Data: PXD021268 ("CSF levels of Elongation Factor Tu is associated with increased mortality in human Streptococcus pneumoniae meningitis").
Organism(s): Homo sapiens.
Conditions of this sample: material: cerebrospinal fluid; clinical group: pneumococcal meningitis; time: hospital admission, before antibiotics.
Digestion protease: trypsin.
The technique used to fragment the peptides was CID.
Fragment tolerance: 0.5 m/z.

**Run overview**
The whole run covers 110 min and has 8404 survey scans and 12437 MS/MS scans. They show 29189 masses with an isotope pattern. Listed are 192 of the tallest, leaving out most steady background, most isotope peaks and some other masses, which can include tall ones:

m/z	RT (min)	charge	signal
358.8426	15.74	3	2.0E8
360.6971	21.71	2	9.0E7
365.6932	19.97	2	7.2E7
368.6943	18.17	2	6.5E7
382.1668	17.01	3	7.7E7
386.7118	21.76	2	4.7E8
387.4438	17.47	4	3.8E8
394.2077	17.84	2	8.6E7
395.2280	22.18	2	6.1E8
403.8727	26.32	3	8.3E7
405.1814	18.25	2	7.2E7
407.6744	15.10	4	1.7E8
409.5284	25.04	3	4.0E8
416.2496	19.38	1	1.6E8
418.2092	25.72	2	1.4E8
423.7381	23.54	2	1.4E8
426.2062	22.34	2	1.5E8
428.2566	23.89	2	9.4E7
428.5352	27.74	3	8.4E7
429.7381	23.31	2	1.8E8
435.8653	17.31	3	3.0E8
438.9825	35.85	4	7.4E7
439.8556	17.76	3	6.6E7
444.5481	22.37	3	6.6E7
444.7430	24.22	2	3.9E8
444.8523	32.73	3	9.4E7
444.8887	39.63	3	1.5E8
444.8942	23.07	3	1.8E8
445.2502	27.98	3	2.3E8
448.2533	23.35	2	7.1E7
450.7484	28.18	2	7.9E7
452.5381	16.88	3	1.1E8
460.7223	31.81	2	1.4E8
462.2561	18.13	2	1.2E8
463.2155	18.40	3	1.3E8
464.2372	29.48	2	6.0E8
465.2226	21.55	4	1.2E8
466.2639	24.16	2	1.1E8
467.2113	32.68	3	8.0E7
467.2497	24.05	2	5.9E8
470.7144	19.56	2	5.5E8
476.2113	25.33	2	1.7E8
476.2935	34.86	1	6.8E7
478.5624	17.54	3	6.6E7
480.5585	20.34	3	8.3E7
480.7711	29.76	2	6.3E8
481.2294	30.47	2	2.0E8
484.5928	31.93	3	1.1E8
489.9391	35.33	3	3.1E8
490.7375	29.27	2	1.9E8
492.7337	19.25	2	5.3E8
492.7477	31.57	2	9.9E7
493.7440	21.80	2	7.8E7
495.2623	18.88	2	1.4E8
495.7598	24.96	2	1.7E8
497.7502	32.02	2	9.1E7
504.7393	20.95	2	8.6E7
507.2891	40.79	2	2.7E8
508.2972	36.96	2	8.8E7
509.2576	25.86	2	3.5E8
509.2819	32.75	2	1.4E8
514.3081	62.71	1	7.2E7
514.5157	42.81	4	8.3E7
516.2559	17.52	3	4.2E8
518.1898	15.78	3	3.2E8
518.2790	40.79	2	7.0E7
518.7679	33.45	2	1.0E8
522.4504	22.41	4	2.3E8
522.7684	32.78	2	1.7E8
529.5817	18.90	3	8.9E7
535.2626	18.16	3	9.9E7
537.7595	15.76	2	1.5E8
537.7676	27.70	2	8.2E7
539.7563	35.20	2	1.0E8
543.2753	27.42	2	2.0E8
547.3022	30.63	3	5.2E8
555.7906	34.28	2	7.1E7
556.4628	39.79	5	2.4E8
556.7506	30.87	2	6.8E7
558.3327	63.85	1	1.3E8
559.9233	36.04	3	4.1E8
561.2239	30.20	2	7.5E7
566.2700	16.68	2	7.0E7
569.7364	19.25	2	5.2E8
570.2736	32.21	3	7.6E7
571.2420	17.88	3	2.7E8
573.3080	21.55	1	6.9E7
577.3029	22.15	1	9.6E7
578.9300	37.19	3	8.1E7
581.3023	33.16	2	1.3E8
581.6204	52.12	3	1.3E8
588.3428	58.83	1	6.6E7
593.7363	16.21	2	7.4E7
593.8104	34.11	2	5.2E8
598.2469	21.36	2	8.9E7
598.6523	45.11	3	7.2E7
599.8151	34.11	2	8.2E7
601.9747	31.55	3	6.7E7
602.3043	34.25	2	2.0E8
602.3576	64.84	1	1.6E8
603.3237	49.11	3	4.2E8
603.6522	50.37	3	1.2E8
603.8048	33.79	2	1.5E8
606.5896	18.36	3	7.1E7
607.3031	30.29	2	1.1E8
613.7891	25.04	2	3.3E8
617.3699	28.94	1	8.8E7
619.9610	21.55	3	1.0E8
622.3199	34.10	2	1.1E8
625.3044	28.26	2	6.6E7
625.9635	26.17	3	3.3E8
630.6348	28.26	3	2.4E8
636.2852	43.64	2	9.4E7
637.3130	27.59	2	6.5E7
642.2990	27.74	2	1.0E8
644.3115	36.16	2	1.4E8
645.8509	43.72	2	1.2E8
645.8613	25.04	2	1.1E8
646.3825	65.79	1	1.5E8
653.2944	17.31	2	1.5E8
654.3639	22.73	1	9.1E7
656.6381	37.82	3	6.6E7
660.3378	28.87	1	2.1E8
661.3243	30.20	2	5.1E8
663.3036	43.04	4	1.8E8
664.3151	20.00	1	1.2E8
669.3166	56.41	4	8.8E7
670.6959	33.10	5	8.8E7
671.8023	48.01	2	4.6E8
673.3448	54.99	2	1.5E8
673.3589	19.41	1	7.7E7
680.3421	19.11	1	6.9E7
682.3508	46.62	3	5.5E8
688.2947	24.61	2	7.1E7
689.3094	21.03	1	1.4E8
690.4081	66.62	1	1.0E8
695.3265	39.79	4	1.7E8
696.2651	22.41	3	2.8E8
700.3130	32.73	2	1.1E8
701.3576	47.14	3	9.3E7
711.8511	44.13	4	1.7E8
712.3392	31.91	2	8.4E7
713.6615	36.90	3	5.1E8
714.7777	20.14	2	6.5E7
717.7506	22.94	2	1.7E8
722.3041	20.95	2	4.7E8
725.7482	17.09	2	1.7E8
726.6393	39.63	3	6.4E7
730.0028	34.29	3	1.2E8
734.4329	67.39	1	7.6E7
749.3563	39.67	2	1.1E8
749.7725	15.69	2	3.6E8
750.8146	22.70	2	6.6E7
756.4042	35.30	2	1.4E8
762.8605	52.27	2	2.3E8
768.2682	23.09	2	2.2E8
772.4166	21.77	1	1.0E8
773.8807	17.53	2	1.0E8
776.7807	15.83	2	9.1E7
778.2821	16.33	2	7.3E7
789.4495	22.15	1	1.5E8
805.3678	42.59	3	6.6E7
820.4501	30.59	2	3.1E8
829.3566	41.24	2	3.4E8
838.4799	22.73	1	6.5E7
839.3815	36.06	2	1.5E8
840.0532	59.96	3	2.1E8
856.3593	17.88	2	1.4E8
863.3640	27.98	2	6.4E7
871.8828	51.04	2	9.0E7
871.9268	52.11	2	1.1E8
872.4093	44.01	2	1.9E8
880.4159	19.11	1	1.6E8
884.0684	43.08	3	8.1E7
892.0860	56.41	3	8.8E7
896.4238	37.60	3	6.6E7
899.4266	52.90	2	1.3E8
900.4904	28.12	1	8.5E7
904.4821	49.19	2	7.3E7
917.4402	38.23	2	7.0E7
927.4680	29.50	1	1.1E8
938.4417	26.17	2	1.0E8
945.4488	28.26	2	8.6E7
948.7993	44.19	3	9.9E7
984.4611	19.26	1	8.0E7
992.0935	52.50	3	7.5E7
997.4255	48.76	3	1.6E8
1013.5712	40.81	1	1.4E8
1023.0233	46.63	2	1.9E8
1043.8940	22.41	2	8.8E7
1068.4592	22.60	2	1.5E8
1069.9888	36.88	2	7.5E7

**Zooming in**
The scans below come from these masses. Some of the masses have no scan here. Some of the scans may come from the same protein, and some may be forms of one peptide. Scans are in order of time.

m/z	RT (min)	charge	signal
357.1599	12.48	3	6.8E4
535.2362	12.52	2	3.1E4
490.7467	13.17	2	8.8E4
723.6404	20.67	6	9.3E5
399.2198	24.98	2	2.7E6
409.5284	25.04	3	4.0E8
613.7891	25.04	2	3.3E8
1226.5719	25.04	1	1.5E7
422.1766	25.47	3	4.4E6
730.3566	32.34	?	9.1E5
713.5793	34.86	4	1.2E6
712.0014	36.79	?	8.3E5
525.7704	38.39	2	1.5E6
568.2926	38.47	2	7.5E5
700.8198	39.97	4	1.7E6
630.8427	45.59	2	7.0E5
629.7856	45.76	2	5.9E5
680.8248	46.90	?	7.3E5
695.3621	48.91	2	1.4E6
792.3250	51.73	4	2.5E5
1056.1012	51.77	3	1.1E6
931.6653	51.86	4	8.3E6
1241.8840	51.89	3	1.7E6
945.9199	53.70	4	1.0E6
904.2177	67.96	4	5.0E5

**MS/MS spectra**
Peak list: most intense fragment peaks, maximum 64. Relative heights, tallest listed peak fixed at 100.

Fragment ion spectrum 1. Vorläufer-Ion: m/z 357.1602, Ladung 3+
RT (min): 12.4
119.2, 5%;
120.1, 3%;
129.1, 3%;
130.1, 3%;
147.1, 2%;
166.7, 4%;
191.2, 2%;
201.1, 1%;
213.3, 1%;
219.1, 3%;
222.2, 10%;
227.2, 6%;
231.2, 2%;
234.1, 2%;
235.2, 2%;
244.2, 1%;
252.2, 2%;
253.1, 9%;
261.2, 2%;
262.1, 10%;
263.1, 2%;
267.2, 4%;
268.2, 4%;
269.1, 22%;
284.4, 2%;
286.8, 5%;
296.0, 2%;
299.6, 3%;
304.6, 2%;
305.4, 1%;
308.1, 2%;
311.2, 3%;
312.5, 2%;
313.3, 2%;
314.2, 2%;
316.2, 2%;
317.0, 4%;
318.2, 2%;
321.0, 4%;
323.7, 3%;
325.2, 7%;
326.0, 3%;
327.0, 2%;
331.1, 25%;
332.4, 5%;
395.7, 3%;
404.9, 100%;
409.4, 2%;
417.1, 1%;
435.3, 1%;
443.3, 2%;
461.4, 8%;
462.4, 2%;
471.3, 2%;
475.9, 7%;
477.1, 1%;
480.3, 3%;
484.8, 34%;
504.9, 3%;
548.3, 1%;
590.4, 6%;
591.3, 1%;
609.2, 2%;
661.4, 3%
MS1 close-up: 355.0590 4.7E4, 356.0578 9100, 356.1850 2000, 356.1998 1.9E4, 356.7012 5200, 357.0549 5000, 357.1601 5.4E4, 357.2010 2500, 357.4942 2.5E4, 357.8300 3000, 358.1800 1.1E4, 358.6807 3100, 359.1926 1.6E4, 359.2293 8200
Peptide call: TC(cam)FAEEGKK (prob. 99%)
Source protein: Albumin (ALB, P02768)
Fragment annotation: 332.4 = y3 | 461.4 = y4 | 590.4 = y5 | 661.4 = y6 | 331.1 = y6 2+ | 404.9 = y7 2+ | 484.8 = y8 2+ | 262.1 = b2 | 480.3 = b4 | 609.2 = b5 | 222.2 = y4-H2O 2+ | 591.3 = y5 iso1

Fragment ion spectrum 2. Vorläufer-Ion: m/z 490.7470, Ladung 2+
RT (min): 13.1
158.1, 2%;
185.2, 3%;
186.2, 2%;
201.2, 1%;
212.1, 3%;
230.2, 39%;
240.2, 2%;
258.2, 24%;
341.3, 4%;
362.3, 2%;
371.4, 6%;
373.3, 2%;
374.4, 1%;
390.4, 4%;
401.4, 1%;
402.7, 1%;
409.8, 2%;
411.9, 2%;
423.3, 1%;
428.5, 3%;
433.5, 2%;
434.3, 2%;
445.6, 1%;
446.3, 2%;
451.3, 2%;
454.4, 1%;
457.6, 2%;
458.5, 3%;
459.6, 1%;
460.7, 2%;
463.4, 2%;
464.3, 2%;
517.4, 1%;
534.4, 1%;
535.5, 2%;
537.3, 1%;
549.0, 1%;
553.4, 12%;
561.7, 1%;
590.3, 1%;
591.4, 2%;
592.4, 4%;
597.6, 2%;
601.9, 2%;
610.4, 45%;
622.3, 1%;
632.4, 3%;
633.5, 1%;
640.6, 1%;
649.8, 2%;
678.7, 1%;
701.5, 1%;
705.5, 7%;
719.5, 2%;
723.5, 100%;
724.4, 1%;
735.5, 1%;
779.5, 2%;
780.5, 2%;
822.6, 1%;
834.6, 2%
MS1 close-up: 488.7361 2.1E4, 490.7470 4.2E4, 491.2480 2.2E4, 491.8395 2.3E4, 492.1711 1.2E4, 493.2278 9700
Peptide call: (cam)-TVIGPDGHK (prob. 85%)
Source protein: Fibrinogen alpha chain (FGA, P02671)
Fragment annotation: 341.3 = y3 | 553.4 = y5 | 610.4 = y6 | 723.5 = y7 | 411.9 = y8 2+ | 258.2 = b2 | 371.4 = b3 | 428.5 = b4 | 592.4 = y6-H2O | 705.5 = y7-H2O | 230.2 = a2 | 724.4 = y7 iso1

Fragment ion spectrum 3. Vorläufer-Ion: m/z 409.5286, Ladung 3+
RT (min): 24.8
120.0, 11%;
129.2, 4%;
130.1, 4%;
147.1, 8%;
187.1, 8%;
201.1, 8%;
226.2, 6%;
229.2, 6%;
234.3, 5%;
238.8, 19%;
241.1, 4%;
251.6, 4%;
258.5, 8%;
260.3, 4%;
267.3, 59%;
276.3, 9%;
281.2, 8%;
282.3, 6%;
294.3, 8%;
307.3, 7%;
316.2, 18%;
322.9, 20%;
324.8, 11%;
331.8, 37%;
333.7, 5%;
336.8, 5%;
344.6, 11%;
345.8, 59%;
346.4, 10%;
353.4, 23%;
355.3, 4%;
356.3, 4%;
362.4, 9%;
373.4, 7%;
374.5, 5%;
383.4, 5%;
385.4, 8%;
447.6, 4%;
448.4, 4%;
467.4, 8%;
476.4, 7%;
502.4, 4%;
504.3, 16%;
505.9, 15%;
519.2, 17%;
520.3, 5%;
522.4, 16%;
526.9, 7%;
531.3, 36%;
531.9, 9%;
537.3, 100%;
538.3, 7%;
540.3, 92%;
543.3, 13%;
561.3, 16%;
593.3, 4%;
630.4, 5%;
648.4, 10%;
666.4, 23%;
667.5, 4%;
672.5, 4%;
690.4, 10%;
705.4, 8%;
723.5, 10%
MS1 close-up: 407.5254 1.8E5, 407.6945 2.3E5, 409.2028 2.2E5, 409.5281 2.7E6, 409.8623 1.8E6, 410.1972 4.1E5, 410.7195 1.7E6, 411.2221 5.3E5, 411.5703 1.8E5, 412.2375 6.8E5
Peptide call: FKDLGEENFK (prob. 99%)
Source protein: Albumin (ALB, P02768)
Fragment annotation: 147.1 = y1 | 294.3 = y2 | 537.3 = y4 | 666.4 = y5 | 333.7 = y5 2+ | 723.5 = y6 | 362.4 = y6 2+ | 540.3 = y9 2+ | 276.3 = b2 | 504.3 = b4 | 561.3 = b5 | 281.2 = b5 2+ | 690.4 = b6 | 345.8 = b6 2+ | 129.2 = y1-H2O | 648.4 = y5-H2O | 324.8 = y5-H2O 2+ | 705.4 = y6-H2O | 353.4 = y6-H2O 2+ | 538.3 = y4 iso1 | 667.5 = y5 iso1

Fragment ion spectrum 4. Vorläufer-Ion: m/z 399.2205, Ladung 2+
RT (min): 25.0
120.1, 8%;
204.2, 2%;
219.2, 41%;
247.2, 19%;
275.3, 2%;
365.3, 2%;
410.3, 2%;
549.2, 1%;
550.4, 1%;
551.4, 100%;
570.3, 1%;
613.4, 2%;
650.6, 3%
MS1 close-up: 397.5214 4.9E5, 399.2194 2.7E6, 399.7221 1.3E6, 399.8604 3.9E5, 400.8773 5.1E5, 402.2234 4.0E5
Peptide call: FVYIAGK (prob. 99%)
Source protein: Serotransferrin (TF, P02787)
Fragment annotation: 204.2 = y2 | 275.3 = y3 | 551.4 = y5 | 650.6 = y6 | 247.2 = b2 | 410.3 = b3 | 219.2 = a2

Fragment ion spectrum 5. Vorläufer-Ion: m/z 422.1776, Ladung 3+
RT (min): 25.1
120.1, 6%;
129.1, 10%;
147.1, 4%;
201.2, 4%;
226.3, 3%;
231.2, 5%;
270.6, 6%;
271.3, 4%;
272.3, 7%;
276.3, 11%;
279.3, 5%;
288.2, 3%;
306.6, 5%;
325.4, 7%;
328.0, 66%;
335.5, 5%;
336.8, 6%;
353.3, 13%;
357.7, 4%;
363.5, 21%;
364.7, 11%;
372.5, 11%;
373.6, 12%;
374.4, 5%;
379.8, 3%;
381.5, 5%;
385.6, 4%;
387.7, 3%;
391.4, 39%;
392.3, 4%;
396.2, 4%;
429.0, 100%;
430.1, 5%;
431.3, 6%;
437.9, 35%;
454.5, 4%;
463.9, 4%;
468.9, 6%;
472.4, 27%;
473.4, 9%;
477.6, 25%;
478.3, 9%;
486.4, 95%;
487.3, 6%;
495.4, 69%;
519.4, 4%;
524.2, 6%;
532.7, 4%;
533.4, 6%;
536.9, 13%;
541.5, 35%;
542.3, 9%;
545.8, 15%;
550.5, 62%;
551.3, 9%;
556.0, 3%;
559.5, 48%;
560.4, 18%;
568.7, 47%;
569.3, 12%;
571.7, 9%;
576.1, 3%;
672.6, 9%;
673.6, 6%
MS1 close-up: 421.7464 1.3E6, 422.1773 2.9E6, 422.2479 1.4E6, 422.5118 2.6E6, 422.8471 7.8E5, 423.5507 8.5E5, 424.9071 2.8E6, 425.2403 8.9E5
Peptide call: FKDLGEENFK with a calcium ion in place of two protons (+37.947 Da); the site is not settled (prob. 80%)
Source protein: Albumin (ALB, P02768), if the peptide is right
Fragment annotation: 147.1 = y1 | 536.9 = y4 | 495.4 = y8 2+ | 486.4 = b8 2+ | 353.3 = y6-H2O 2+ | 276.3 = b2 or y2-H2O | 429.0 = b3 or b7 2+ | 559.5 = y9 2+ or b9 2+

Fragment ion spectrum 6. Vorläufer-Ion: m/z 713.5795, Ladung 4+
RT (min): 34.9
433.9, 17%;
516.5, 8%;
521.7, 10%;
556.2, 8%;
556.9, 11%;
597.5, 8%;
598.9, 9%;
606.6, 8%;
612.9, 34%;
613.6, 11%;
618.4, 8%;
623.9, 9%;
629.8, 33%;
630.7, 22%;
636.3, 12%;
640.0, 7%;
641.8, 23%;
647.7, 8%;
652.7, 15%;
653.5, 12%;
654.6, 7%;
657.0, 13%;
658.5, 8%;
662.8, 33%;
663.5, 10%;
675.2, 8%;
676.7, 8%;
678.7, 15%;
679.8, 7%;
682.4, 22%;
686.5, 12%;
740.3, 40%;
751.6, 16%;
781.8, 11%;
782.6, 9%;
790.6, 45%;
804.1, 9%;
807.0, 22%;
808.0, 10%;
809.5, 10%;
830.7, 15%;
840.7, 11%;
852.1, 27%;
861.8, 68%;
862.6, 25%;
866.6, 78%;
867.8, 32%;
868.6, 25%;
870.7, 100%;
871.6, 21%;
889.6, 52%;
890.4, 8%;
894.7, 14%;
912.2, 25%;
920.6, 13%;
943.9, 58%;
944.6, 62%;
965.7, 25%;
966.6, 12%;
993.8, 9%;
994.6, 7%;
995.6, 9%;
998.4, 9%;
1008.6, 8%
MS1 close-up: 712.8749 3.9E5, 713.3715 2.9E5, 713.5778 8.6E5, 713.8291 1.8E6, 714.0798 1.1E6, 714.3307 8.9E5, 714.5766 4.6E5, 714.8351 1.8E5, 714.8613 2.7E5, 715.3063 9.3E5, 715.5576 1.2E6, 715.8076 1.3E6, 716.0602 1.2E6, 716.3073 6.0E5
Peptide call: (cam)-LVRPEVDVM(ox)C(cam)TAFHDNEETFLKK (prob. 50%); LVRPE(cam)VDVM(ox)C(cam)TAFHDNEETFLKK (prob. 20%)
Source protein: Albumin (ALB, P02768), if the peptide is right
Fragment annotation, assuming the first: 894.7 = y7 | 1008.6 = y8 | 740.3 = y12 2+ | 790.6 = y13 2+ | 870.7 = y14 2+ | 943.9 = y15 2+ | 629.8 = y15 3+ | 993.8 = y16 2+ | 662.8 = y16 3+ | 652.7 = b5 | 751.6 = b6 | 866.6 = b7 | 433.9 = b7 2+ | 965.7 = b8 | 556.9 = b9 2+ | 861.8 = y21 3+ or y14-H2O 2+ | 867.8 = b7 iso1 | 966.6 = b8 iso1

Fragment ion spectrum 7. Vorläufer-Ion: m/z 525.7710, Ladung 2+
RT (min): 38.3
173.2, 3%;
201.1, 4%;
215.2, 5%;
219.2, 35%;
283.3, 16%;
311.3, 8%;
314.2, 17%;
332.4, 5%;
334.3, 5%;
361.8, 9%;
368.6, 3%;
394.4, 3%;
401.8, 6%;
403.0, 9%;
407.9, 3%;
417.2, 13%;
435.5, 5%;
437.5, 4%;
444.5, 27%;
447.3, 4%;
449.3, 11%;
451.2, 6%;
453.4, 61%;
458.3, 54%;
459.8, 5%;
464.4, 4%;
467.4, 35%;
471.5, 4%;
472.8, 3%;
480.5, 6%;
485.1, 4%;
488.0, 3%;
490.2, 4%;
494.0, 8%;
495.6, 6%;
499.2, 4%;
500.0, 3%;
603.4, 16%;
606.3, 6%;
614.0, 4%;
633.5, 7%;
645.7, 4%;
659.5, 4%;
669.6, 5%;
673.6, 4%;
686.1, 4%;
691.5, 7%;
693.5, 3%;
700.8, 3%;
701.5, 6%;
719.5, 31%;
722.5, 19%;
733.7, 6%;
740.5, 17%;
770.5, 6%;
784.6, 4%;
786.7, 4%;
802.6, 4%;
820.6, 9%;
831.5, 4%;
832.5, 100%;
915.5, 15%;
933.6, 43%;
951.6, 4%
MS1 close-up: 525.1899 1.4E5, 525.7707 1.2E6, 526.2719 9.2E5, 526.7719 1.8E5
Peptide call: YFAHSILTV (prob. 99%)
Source protein: Immunoglobulin heavy constant mu (IGHM, P01871) (or a close relative)
Fragment annotation: 219.2 = y2 | 332.4 = y3 | 669.6 = y6 | 740.5 = y7 | 444.5 = y8 2+ | 311.3 = b2 | 606.3 = b5 | 719.5 = b6 | 832.5 = b7 | 933.6 = b8 | 467.4 = b8 2+ | 314.2 = y3-H2O | 722.5 = y7-H2O | 361.8 = y7-H2O 2+ | 915.5 = b8-H2O | 283.3 = a2

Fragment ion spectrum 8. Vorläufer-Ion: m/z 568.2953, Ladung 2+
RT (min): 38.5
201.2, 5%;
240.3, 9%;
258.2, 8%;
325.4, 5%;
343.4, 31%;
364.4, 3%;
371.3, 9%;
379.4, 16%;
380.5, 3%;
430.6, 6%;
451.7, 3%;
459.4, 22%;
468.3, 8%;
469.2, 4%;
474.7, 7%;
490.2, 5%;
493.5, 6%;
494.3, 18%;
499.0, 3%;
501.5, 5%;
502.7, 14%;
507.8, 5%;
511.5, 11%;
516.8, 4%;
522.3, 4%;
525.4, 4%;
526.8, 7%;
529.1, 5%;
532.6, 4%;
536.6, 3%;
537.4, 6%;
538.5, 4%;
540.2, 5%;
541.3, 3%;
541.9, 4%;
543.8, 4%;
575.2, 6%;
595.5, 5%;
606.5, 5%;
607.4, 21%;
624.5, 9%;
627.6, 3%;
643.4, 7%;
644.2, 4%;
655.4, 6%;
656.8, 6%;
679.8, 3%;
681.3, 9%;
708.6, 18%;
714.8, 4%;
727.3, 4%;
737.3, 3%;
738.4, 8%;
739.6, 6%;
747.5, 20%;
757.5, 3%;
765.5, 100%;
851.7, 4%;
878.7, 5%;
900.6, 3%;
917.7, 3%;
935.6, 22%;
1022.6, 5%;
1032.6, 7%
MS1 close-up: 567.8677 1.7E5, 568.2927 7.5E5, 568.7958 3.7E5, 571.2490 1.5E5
Peptide call: LSGIGTLDGFR (prob. 99%)
Source protein: Fibrinogen alpha chain (FGA, P02671)
Fragment annotation: 379.4 = y3 | 494.3 = y4 | 607.4 = y5 | 708.6 = y6 | 765.5 = y7 | 878.7 = y8 | 935.6 = y9 | 468.3 = y9 2+ | 1022.6 = y10 | 201.2 = b2 | 258.2 = b3 | 371.3 = b4 | 757.5 = b8 | 747.5 = y7-H2O | 917.7 = y9-H2O | 459.4 = y9-H2O 2+ | 240.3 = b3-H2O | 511.5 = b6-H2O | 624.5 = b7-H2O | 343.4 = a4 | 380.5 = y3 iso1

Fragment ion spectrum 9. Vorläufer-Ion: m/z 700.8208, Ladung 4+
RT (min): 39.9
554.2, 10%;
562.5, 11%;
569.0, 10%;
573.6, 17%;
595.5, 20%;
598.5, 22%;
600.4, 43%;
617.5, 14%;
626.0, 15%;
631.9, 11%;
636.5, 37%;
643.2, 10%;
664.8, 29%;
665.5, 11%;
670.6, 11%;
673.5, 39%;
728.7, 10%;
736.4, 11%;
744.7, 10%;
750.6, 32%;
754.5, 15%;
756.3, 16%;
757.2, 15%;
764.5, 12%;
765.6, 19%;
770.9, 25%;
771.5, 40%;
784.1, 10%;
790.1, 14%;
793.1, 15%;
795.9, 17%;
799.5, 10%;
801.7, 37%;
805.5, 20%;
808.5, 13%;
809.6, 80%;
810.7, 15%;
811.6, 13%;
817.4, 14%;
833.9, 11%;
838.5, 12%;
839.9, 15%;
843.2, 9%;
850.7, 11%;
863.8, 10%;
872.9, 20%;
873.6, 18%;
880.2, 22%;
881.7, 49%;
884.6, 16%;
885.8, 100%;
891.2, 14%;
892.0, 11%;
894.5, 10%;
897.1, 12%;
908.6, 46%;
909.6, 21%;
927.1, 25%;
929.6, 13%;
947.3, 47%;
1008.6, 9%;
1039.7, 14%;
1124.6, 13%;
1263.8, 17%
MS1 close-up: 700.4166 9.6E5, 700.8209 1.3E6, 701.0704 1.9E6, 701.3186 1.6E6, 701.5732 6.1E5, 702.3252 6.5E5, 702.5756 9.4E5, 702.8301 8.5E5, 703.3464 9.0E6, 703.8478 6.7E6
Peptide call: unidentified

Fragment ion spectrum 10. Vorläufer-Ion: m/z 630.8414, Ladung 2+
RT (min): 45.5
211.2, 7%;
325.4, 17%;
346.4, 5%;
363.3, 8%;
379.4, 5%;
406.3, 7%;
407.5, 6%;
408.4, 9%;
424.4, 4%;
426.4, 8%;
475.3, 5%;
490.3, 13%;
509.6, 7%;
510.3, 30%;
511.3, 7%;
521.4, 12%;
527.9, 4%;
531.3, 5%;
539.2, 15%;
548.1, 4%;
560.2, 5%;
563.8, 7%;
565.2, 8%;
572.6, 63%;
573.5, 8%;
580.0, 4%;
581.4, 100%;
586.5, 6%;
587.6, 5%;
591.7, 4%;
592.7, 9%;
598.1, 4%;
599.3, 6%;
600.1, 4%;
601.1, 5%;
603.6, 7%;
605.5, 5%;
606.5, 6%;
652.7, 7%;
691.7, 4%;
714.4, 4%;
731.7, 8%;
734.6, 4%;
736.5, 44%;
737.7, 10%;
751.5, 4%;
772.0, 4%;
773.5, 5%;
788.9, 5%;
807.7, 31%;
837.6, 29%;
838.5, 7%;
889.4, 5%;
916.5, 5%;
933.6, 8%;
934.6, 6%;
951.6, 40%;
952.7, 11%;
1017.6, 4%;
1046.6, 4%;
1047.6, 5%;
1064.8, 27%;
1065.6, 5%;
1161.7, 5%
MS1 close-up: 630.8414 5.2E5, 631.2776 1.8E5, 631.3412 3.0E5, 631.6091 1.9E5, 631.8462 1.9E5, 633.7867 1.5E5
Peptide call: VPLNTIIFMGR (prob. 99%)
Source protein: Antithrombin-III (SERPINC1, P01008)
Fragment annotation: 363.3 = y3 | 510.3 = y4 | 736.5 = y6 | 837.6 = y7 | 951.6 = y8 | 1064.8 = y9 | 1161.7 = y10 | 581.4 = y10 2+ | 424.4 = b4 | 751.5 = b7 | 606.5 = y5-NH3 | 933.6 = y8-H2O | 1046.6 = y9-H2O | 1047.6 = y9-NH3 | 572.6 = y10-H2O 2+ | 406.3 = b4-H2O | 734.6 = b7-NH3 | 511.3 = y4 iso1 | 737.7 = y6 iso1 | 838.5 = y7 iso1 | 952.7 = y8 iso1 | 1065.6 = y9 iso1

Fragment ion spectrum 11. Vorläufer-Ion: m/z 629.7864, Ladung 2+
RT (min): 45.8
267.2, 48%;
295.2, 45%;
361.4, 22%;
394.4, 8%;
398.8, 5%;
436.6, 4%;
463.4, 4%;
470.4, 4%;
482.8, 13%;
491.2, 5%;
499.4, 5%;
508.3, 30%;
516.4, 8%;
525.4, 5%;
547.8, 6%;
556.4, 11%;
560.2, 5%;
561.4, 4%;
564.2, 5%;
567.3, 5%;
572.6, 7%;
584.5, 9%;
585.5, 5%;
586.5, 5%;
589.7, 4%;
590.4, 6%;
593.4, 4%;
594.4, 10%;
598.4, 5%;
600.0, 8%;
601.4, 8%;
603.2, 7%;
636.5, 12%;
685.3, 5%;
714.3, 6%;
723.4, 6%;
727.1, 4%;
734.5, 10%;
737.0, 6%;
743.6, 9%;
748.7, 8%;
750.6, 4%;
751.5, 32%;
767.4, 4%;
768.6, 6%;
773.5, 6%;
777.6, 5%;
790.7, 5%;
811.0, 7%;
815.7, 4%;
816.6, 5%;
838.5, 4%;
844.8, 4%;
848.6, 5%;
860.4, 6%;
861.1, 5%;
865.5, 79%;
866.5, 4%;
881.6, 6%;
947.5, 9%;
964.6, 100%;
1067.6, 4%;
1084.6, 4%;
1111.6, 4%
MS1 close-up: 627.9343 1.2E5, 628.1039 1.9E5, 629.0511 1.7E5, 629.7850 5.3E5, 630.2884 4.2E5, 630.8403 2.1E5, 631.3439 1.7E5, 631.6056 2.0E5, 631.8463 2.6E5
Peptide call: FFVNDQFWR (prob. 99%)
Source protein: Neutrophil collagenase (MMP8, P22894)
Fragment annotation: 361.4 = y2 | 636.5 = y4 | 751.5 = y5 | 865.5 = y6 | 964.6 = y7 | 482.8 = y7 2+ | 1111.6 = y8 | 556.4 = y8 2+ | 295.2 = b2 | 394.4 = b3 | 1084.6 = b8 | 947.5 = y7-NH3 | 881.6 = b7-NH3 | 1067.6 = b8-NH3 | 267.2 = a2 | 508.3 = b4 or y3 | 734.5 = b6-NH3 or y5-NH3 | 866.5 = y6 iso1

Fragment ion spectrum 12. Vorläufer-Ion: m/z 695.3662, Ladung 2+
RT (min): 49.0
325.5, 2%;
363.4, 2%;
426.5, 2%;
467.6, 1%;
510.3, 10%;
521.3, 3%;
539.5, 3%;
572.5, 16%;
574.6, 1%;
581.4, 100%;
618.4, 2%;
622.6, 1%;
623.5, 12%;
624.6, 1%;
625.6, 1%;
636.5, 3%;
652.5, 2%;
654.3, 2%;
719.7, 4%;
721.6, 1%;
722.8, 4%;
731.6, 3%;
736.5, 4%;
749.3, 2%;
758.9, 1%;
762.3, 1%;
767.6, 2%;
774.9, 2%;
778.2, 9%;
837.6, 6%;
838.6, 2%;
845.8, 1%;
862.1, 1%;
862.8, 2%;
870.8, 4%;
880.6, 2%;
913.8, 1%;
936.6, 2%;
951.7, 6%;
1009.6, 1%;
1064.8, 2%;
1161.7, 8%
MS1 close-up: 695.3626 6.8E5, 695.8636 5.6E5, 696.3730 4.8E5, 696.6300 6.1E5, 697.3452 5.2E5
Relative to scan 10, the neutral mass is about 129.05 Da heavier. Recurring here: that scan's y4, y6, y7, y8, y9, y10 and y10 2+.
Peptide call: EVPLNTIIFMGR (prob. 99%)
Source protein: Antithrombin-III (SERPINC1, P01008)
Fragment annotation: 510.3 = y4 | 623.5 = y5 | 736.5 = y6 | 837.6 = y7 | 951.7 = y8 | 1064.8 = y9 | 1161.7 = y10 | 581.4 = y10 2+ | 719.7 = y6-NH3 | 572.5 = y10-H2O 2+ | 636.5 = b6-H2O | 624.6 = y5 iso1 | 838.6 = y7 iso1

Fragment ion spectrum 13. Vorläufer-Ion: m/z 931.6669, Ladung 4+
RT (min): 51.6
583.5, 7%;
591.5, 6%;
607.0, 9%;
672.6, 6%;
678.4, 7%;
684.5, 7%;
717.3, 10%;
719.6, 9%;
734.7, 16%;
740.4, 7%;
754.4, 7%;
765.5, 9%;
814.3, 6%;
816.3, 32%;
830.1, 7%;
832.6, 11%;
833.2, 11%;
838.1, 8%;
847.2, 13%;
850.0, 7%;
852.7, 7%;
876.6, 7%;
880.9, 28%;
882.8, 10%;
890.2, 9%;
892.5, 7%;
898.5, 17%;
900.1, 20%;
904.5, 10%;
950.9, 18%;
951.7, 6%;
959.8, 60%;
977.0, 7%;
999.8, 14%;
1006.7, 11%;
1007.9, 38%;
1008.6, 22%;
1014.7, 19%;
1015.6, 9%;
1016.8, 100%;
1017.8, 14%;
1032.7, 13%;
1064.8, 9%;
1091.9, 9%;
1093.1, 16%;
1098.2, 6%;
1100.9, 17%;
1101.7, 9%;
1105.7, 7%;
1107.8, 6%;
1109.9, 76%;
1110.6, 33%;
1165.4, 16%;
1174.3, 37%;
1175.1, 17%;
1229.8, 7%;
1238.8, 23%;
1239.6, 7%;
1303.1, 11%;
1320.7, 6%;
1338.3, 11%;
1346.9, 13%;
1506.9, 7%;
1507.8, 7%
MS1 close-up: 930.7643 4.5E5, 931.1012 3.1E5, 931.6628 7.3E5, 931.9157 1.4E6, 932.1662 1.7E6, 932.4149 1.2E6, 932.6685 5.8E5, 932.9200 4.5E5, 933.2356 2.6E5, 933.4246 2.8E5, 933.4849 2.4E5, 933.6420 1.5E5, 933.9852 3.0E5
Peptide call: YFAHSILTVSEEEWNTGETYTC(cam)VVAHEALPNR (prob. 90%)
Source protein: Immunoglobulin heavy constant mu (IGHM, P01871)
Fragment annotation: 1006.7 = y9 | 1105.7 = y10 | 765.5 = y13 2+ | 816.3 = y14 2+ | 959.8 = y17 2+ | 1016.8 = y18 2+ | 1109.9 = y19 2+ | 1174.3 = y20 2+ | 1238.8 = y21 2+ | 1303.1 = y22 2+ | 1346.9 = y23 2+ | 898.5 = y23 3+ | 832.6 = b7 | 1032.7 = b9 | 847.2 = b14 2+ | 1098.2 = b19 2+ | 900.1 = y16-H2O 2+ | 814.3 = b7-H2O | 1014.7 = b9-H2O | 1015.6 = b9-H2O iso1

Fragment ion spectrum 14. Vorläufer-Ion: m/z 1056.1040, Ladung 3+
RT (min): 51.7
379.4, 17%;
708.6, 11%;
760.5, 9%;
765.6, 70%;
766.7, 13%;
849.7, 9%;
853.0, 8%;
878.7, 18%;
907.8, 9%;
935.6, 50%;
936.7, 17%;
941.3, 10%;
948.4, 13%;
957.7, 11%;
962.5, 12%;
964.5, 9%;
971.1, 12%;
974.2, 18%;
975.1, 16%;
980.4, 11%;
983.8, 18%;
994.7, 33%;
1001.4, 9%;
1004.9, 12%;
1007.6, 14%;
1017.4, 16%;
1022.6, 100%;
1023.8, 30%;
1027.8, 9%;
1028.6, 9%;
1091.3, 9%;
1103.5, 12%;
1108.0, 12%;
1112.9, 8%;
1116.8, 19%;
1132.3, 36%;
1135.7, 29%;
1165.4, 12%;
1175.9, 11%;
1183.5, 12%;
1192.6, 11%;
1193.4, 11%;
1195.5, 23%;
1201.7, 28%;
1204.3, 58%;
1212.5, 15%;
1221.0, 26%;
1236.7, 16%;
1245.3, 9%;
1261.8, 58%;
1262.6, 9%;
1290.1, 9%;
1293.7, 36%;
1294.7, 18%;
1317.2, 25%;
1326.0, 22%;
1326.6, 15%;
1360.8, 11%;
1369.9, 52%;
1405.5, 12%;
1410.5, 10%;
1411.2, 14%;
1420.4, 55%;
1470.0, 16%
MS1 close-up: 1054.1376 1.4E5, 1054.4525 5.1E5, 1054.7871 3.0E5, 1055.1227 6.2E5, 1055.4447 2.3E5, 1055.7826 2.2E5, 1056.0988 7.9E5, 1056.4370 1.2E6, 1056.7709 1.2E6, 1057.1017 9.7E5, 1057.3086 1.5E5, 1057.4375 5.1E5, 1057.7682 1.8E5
Relative to scan 8, the neutral mass is about 2030.71 Da heavier. Recurring here: scan 8's y3, y6, y7, y8, y9 and y10.
Peptide call: EVVTSEDGSDC(cam)PEAM(ox)DLGTLSGIGTLDGFR with a sodium ion in place of a proton (+21.982 Da); the site is not settled (prob. 90%)
Source protein: Fibrinogen alpha chain (FGA, P02671)
Fragment annotation: 379.4 = y3 | 708.6 = y6 | 765.6 = y7 | 878.7 = y8 | 935.6 = y9 | 1022.6 = y10 | 1135.7 = y11 | 1236.7 = y12 | 1293.7 = y13 | 994.7 = y19 2+ | 1132.3 = y21 2+ | 1175.9 = y22 2+ | 1204.3 = y23 2+ | 1261.8 = y24 2+ | 1369.9 = y26 2+ | 1420.4 = y27 2+ | 1470.0 = y28 2+ | 760.5 = b7 | 1405.5 = b13 | 1116.8 = b21 2+ | 1201.7 = b23 2+ | 1007.6 = b19-H2O 2+ | 1192.6 = b23-H2O 2+ | 766.7 = y7 iso1 | 936.7 = y9 iso1 | 1023.8 = y10 iso1 | 1294.7 = y13 iso1

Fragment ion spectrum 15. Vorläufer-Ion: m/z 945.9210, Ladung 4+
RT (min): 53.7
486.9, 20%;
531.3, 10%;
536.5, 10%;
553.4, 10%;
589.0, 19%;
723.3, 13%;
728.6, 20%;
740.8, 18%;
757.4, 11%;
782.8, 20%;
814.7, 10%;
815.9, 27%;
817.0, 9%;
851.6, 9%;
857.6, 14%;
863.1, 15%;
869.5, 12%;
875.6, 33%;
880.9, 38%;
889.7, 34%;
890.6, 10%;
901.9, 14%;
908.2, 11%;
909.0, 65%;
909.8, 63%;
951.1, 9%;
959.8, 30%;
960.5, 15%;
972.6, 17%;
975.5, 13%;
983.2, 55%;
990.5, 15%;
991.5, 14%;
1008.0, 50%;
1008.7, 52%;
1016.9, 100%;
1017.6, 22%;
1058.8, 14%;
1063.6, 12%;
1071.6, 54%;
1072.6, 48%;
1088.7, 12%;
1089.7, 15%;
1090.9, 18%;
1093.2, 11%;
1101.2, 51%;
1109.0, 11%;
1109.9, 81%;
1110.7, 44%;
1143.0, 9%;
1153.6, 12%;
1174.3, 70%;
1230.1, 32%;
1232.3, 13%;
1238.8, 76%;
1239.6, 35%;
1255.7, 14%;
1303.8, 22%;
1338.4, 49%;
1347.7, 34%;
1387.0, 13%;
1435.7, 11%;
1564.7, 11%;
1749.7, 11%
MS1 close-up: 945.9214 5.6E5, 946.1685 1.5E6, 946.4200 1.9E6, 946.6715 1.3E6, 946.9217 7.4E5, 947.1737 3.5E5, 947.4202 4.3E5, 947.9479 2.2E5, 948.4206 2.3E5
Peptide call: YFAH(cam)SILTVSEEEWNTGETYTC(cam)VVAHEALPNR (prob. 25%); (cam)-YFAHSILTVSEEEWNTGETYTC(cam)VVAHEALPNR (prob. 5%)
Source protein: Immunoglobulin heavy constant mu (IGHM, P01871), if the peptide is right
Fragment annotation, assuming the first: 815.9 = y14 2+ | 909.0 = y16 2+ | 959.8 = y17 2+ | 1016.9 = y18 2+ | 1109.9 = y19 2+ | 1174.3 = y20 2+ | 1238.8 = y21 2+ | 990.5 = b8 | 1089.7 = b9 | 589.0 = b10 2+ | 1749.7 = b14 | 875.6 = b14 2+ | 983.2 = b16 2+ | 1338.4 = b22 2+ | 972.6 = b8-H2O | 553.4 = y10 2+ or y5-NH3 | 1071.6 = b9-H2O or b27 3+

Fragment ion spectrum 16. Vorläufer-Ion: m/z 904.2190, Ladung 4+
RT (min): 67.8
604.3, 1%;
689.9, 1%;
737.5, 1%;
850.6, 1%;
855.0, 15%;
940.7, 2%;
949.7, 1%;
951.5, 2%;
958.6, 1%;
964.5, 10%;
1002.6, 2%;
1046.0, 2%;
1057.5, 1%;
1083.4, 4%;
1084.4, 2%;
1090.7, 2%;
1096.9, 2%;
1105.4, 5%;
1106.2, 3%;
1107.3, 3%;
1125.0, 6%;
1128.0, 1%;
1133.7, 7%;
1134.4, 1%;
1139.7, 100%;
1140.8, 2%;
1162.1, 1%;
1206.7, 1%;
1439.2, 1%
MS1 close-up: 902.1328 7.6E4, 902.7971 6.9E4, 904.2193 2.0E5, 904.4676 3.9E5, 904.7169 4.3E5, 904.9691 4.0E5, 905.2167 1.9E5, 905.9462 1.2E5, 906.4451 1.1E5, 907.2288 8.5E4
Peptide call: AKPALEDLRQGLLPVLESFKVSFLSALEEYTK plus a sodium ion in place of a proton (+21.982 Da), site not determined (prob. 40%)
Source protein: Apolipoprotein A-I (APOA1, P02647), if the peptide is right
Fragment annotation: no assignments

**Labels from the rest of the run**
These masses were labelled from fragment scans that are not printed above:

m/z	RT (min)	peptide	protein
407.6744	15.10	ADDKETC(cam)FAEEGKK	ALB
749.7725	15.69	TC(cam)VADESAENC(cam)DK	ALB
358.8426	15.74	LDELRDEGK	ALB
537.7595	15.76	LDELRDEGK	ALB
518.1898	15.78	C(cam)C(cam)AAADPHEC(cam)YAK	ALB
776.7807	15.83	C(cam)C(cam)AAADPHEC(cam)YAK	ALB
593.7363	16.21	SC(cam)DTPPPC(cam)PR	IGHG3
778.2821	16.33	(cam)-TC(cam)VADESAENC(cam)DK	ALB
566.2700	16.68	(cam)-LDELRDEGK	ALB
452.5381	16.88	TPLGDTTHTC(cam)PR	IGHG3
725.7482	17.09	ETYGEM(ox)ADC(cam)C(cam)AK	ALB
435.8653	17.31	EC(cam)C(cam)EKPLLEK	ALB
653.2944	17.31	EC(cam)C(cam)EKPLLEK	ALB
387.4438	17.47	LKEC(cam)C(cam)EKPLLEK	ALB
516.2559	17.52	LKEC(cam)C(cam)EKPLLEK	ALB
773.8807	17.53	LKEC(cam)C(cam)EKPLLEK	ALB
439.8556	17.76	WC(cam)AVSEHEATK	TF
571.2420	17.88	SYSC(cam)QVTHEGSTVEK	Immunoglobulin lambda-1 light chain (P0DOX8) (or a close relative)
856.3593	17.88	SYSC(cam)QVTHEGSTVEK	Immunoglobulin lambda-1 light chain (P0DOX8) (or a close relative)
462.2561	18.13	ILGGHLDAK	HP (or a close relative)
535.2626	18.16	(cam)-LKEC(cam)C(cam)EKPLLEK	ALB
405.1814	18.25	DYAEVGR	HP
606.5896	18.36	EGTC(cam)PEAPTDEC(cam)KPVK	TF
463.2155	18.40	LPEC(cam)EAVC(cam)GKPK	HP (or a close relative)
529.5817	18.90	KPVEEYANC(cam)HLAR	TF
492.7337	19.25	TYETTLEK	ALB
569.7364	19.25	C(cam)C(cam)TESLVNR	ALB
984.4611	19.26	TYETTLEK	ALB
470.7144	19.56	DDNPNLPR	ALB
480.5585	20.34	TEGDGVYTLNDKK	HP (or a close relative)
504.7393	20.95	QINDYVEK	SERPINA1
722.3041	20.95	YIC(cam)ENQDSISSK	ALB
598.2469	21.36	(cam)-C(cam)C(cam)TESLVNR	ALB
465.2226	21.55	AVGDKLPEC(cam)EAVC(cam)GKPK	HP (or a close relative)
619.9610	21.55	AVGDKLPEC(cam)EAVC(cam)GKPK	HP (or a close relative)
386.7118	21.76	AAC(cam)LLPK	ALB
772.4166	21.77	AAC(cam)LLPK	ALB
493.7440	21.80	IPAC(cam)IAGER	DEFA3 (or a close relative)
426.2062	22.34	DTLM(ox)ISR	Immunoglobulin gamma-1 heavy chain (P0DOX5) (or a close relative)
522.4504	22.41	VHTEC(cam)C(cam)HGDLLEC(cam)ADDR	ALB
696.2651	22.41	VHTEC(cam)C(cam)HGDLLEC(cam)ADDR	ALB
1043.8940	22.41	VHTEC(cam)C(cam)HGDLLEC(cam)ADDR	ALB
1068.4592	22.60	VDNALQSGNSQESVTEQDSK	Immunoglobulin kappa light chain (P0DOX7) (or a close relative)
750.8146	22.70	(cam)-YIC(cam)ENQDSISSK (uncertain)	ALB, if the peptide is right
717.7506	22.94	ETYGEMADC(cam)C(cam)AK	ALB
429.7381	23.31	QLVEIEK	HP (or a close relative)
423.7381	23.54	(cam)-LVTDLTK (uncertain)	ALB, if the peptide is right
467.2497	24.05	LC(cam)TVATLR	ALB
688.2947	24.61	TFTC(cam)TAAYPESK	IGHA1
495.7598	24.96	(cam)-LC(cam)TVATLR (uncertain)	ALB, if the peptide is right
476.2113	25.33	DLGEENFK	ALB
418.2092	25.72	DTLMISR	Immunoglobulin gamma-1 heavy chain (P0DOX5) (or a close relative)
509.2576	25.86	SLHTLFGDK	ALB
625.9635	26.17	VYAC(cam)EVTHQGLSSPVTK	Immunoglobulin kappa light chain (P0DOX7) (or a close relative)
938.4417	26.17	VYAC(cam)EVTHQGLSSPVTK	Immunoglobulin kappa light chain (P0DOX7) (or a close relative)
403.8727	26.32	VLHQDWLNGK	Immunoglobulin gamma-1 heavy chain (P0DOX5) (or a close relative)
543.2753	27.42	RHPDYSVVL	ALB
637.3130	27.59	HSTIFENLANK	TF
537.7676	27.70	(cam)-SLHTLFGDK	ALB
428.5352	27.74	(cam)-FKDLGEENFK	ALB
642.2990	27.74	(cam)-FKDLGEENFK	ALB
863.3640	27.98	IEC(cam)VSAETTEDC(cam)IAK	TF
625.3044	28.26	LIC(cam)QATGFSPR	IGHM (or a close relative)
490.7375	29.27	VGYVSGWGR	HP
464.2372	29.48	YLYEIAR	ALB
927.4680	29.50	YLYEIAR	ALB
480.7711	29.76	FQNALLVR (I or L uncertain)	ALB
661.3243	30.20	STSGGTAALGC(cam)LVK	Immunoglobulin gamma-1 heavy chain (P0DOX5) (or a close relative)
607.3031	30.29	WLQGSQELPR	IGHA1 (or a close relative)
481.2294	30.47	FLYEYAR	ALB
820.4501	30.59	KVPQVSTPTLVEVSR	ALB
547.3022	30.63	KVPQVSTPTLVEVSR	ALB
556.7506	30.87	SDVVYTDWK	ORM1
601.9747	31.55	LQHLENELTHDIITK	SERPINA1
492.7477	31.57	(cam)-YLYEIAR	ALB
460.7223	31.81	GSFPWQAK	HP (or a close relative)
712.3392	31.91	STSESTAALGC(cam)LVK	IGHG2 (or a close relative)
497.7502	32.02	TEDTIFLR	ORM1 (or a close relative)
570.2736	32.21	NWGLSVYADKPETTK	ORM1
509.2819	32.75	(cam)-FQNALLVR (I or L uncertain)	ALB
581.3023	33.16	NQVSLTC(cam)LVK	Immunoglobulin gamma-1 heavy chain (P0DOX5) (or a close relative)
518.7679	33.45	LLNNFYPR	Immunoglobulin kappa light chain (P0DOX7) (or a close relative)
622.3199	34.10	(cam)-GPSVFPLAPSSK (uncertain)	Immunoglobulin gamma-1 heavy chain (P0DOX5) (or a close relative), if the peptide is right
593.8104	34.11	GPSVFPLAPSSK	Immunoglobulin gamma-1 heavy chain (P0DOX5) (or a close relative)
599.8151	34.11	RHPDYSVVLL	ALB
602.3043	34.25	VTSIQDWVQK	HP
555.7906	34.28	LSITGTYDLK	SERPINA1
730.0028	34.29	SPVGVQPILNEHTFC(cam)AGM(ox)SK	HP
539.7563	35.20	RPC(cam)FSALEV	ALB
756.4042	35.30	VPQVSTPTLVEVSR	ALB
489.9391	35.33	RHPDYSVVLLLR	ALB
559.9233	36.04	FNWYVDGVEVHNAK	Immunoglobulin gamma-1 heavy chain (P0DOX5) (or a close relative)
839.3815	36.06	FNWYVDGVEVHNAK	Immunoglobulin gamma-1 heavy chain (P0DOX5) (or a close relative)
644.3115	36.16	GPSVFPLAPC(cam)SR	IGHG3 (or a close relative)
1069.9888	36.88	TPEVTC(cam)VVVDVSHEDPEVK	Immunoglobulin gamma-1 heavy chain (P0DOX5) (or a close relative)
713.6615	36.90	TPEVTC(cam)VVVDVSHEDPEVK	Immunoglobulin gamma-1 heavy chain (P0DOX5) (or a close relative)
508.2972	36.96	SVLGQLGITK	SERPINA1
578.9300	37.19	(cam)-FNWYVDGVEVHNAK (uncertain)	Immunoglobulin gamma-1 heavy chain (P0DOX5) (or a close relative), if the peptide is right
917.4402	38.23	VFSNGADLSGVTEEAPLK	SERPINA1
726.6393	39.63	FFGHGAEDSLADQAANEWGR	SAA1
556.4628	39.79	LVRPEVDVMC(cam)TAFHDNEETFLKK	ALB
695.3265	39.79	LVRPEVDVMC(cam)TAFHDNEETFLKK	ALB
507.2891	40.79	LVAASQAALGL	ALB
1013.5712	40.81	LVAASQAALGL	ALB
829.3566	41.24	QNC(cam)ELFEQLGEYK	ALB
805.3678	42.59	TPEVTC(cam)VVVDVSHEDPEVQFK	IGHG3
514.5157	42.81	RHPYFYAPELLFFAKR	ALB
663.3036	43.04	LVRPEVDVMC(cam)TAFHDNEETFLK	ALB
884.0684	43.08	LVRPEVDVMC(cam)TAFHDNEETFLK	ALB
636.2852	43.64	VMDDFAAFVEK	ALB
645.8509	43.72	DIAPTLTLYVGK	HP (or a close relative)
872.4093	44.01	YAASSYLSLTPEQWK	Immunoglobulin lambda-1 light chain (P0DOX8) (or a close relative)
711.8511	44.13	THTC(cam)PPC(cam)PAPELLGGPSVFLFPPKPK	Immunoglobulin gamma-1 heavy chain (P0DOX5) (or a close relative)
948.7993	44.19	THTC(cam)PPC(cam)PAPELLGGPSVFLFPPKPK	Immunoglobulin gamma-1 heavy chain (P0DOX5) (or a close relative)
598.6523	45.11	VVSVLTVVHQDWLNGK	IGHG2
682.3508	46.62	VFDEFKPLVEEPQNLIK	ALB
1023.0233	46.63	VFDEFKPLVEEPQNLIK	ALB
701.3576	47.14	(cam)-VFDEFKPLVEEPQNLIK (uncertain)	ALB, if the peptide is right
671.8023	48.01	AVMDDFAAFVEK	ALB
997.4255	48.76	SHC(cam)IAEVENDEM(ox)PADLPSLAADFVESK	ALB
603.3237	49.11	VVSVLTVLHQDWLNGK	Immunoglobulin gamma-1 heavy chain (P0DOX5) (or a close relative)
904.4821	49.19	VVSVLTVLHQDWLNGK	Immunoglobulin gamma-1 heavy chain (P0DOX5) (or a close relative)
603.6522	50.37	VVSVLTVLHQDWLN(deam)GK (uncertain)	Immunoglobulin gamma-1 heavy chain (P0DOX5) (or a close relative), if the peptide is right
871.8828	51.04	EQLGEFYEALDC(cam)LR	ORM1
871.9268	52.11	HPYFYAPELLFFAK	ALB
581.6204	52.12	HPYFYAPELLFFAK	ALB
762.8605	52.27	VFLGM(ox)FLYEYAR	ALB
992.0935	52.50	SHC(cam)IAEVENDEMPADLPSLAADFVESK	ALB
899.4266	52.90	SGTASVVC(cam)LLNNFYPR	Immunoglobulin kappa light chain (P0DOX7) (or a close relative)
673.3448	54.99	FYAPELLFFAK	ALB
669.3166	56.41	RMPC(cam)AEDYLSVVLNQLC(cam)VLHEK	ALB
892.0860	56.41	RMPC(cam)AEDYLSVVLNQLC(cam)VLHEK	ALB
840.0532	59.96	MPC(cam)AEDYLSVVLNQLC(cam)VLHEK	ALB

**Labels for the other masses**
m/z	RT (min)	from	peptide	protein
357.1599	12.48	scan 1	TC(cam)FAEEGKK	ALB
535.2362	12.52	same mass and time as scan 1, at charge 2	TC(cam)FAEEGKK	ALB
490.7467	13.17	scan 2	(cam)-TVIGPDGHK	FGA
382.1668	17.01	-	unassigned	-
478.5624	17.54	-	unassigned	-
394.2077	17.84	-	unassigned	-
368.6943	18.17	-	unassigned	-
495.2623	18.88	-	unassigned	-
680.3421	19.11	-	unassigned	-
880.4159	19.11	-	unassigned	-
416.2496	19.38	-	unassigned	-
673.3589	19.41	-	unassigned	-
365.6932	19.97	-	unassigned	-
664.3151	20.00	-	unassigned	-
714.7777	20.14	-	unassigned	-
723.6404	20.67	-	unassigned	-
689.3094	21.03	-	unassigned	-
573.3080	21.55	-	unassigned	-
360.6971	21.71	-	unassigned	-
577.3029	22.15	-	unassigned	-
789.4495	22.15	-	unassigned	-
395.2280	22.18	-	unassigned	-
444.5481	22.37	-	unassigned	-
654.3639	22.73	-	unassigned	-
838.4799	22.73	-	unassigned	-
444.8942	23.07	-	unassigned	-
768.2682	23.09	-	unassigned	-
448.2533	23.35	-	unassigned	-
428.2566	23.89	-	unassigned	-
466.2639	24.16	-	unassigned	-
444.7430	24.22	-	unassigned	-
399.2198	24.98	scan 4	FVYIAGK	TF
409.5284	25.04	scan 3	FKDLGEENFK	ALB
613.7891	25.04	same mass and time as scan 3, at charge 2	FKDLGEENFK	ALB
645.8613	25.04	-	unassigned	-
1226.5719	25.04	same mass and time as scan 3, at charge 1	FKDLGEENFK	ALB
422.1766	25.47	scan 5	FKDLGEENFK + a calcium ion in place of two protons (+37.947 Da) (site open) (uncertain)	ALB, if the peptide is right
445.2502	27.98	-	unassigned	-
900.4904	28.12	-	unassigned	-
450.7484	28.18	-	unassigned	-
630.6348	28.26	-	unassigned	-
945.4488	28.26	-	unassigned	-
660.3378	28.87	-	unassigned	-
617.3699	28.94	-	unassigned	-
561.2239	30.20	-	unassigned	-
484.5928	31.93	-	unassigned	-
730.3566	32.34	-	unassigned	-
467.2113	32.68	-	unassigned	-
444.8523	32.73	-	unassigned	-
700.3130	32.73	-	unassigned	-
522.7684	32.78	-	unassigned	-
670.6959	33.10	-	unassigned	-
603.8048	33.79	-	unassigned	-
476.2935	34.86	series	likely an ethoxylated polymer, in a series 44.026 Da apart in neutral mass	-
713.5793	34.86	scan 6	(cam)-LVRPEVDVM(ox)C(cam)TAFHDNEETFLKK (uncertain)	ALB, if the peptide is right
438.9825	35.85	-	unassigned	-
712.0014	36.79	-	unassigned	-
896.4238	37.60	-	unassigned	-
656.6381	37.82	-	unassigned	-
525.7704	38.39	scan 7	YFAHSILTV	IGHM (or a close relative)
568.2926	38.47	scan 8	LSGIGTLDGFR	FGA
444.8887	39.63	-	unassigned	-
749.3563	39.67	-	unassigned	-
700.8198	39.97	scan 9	unassigned	-
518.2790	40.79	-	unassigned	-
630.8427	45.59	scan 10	VPLNTIIFMGR	SERPINC1
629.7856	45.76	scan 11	FFVNDQFWR	MMP8
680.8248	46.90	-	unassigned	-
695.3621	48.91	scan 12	EVPLNTIIFMGR	SERPINC1
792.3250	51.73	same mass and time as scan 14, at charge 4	EVVTSEDGSDC(cam)PEAM(ox)DLGTLSGIGTLDGFR, carrying a sodium ion in place of a proton (+21.982 Da) at an undetermined site	FGA
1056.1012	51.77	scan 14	EVVTSEDGSDC(cam)PEAM(ox)DLGTLSGIGTLDGFR + a sodium ion in place of a proton (+21.982 Da) (site open)	FGA
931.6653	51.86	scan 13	YFAHSILTVSEEEWNTGETYTC(cam)VVAHEALPNR	IGHM
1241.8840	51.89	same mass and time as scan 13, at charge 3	YFAHSILTVSEEEWNTGETYTC(cam)VVAHEALPNR	IGHM
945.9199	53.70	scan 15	YFAH(cam)SILTVSEEEWNTGETYTC(cam)VVAHEALPNR (only a guess)	IGHM, if the peptide is right
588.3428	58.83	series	likely an ethoxylated polymer, in a series 44.026 Da apart in neutral mass	-
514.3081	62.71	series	likely an ethoxylated polymer, in a series 44.026 Da apart in neutral mass	-
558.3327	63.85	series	likely an ethoxylated polymer, in a series 44.026 Da apart in neutral mass	-
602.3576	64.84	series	likely an ethoxylated polymer, in a series 44.026 Da apart in neutral mass	-
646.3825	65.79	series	likely an ethoxylated polymer, in a series 44.026 Da apart in neutral mass	-
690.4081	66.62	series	likely an ethoxylated polymer, in a series 44.026 Da apart in neutral mass	-
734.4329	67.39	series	likely an ethoxylated polymer, in a series 44.026 Da apart in neutral mass	-
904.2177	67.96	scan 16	AKPALEDLRQGLLPVLESFKVSFLSALEEYTK + a sodium ion in place of a proton (+21.982 Da) (site open) (only a guess)	APOA1, if the peptide is right

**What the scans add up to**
- Scans 1 and 3: 2 peptides of Albumin (ALB, P02768). These scans cover residues 35-44 and 590-598 of its 609 residues. Scans 5 and 6 may belong here too.
- Scans 2, 8 and 14: 3 peptides of Fibrinogen alpha chain (FGA, P02671). These scans cover residues 468-476 and 481-510 of its 866 residues.
- Scans 7 and 13: 2 peptides of Immunoglobulin heavy constant mu (IGHM, P01871). These scans cover residues 392-423 of its 474 residues. 1 of the peptides could also come from a close relative. Scan 15 may belong here too.
- Scans 10 and 12: 2 peptides of Antithrombin-III (SERPINC1, P01008). These scans cover residues 446-457 of its 464 residues.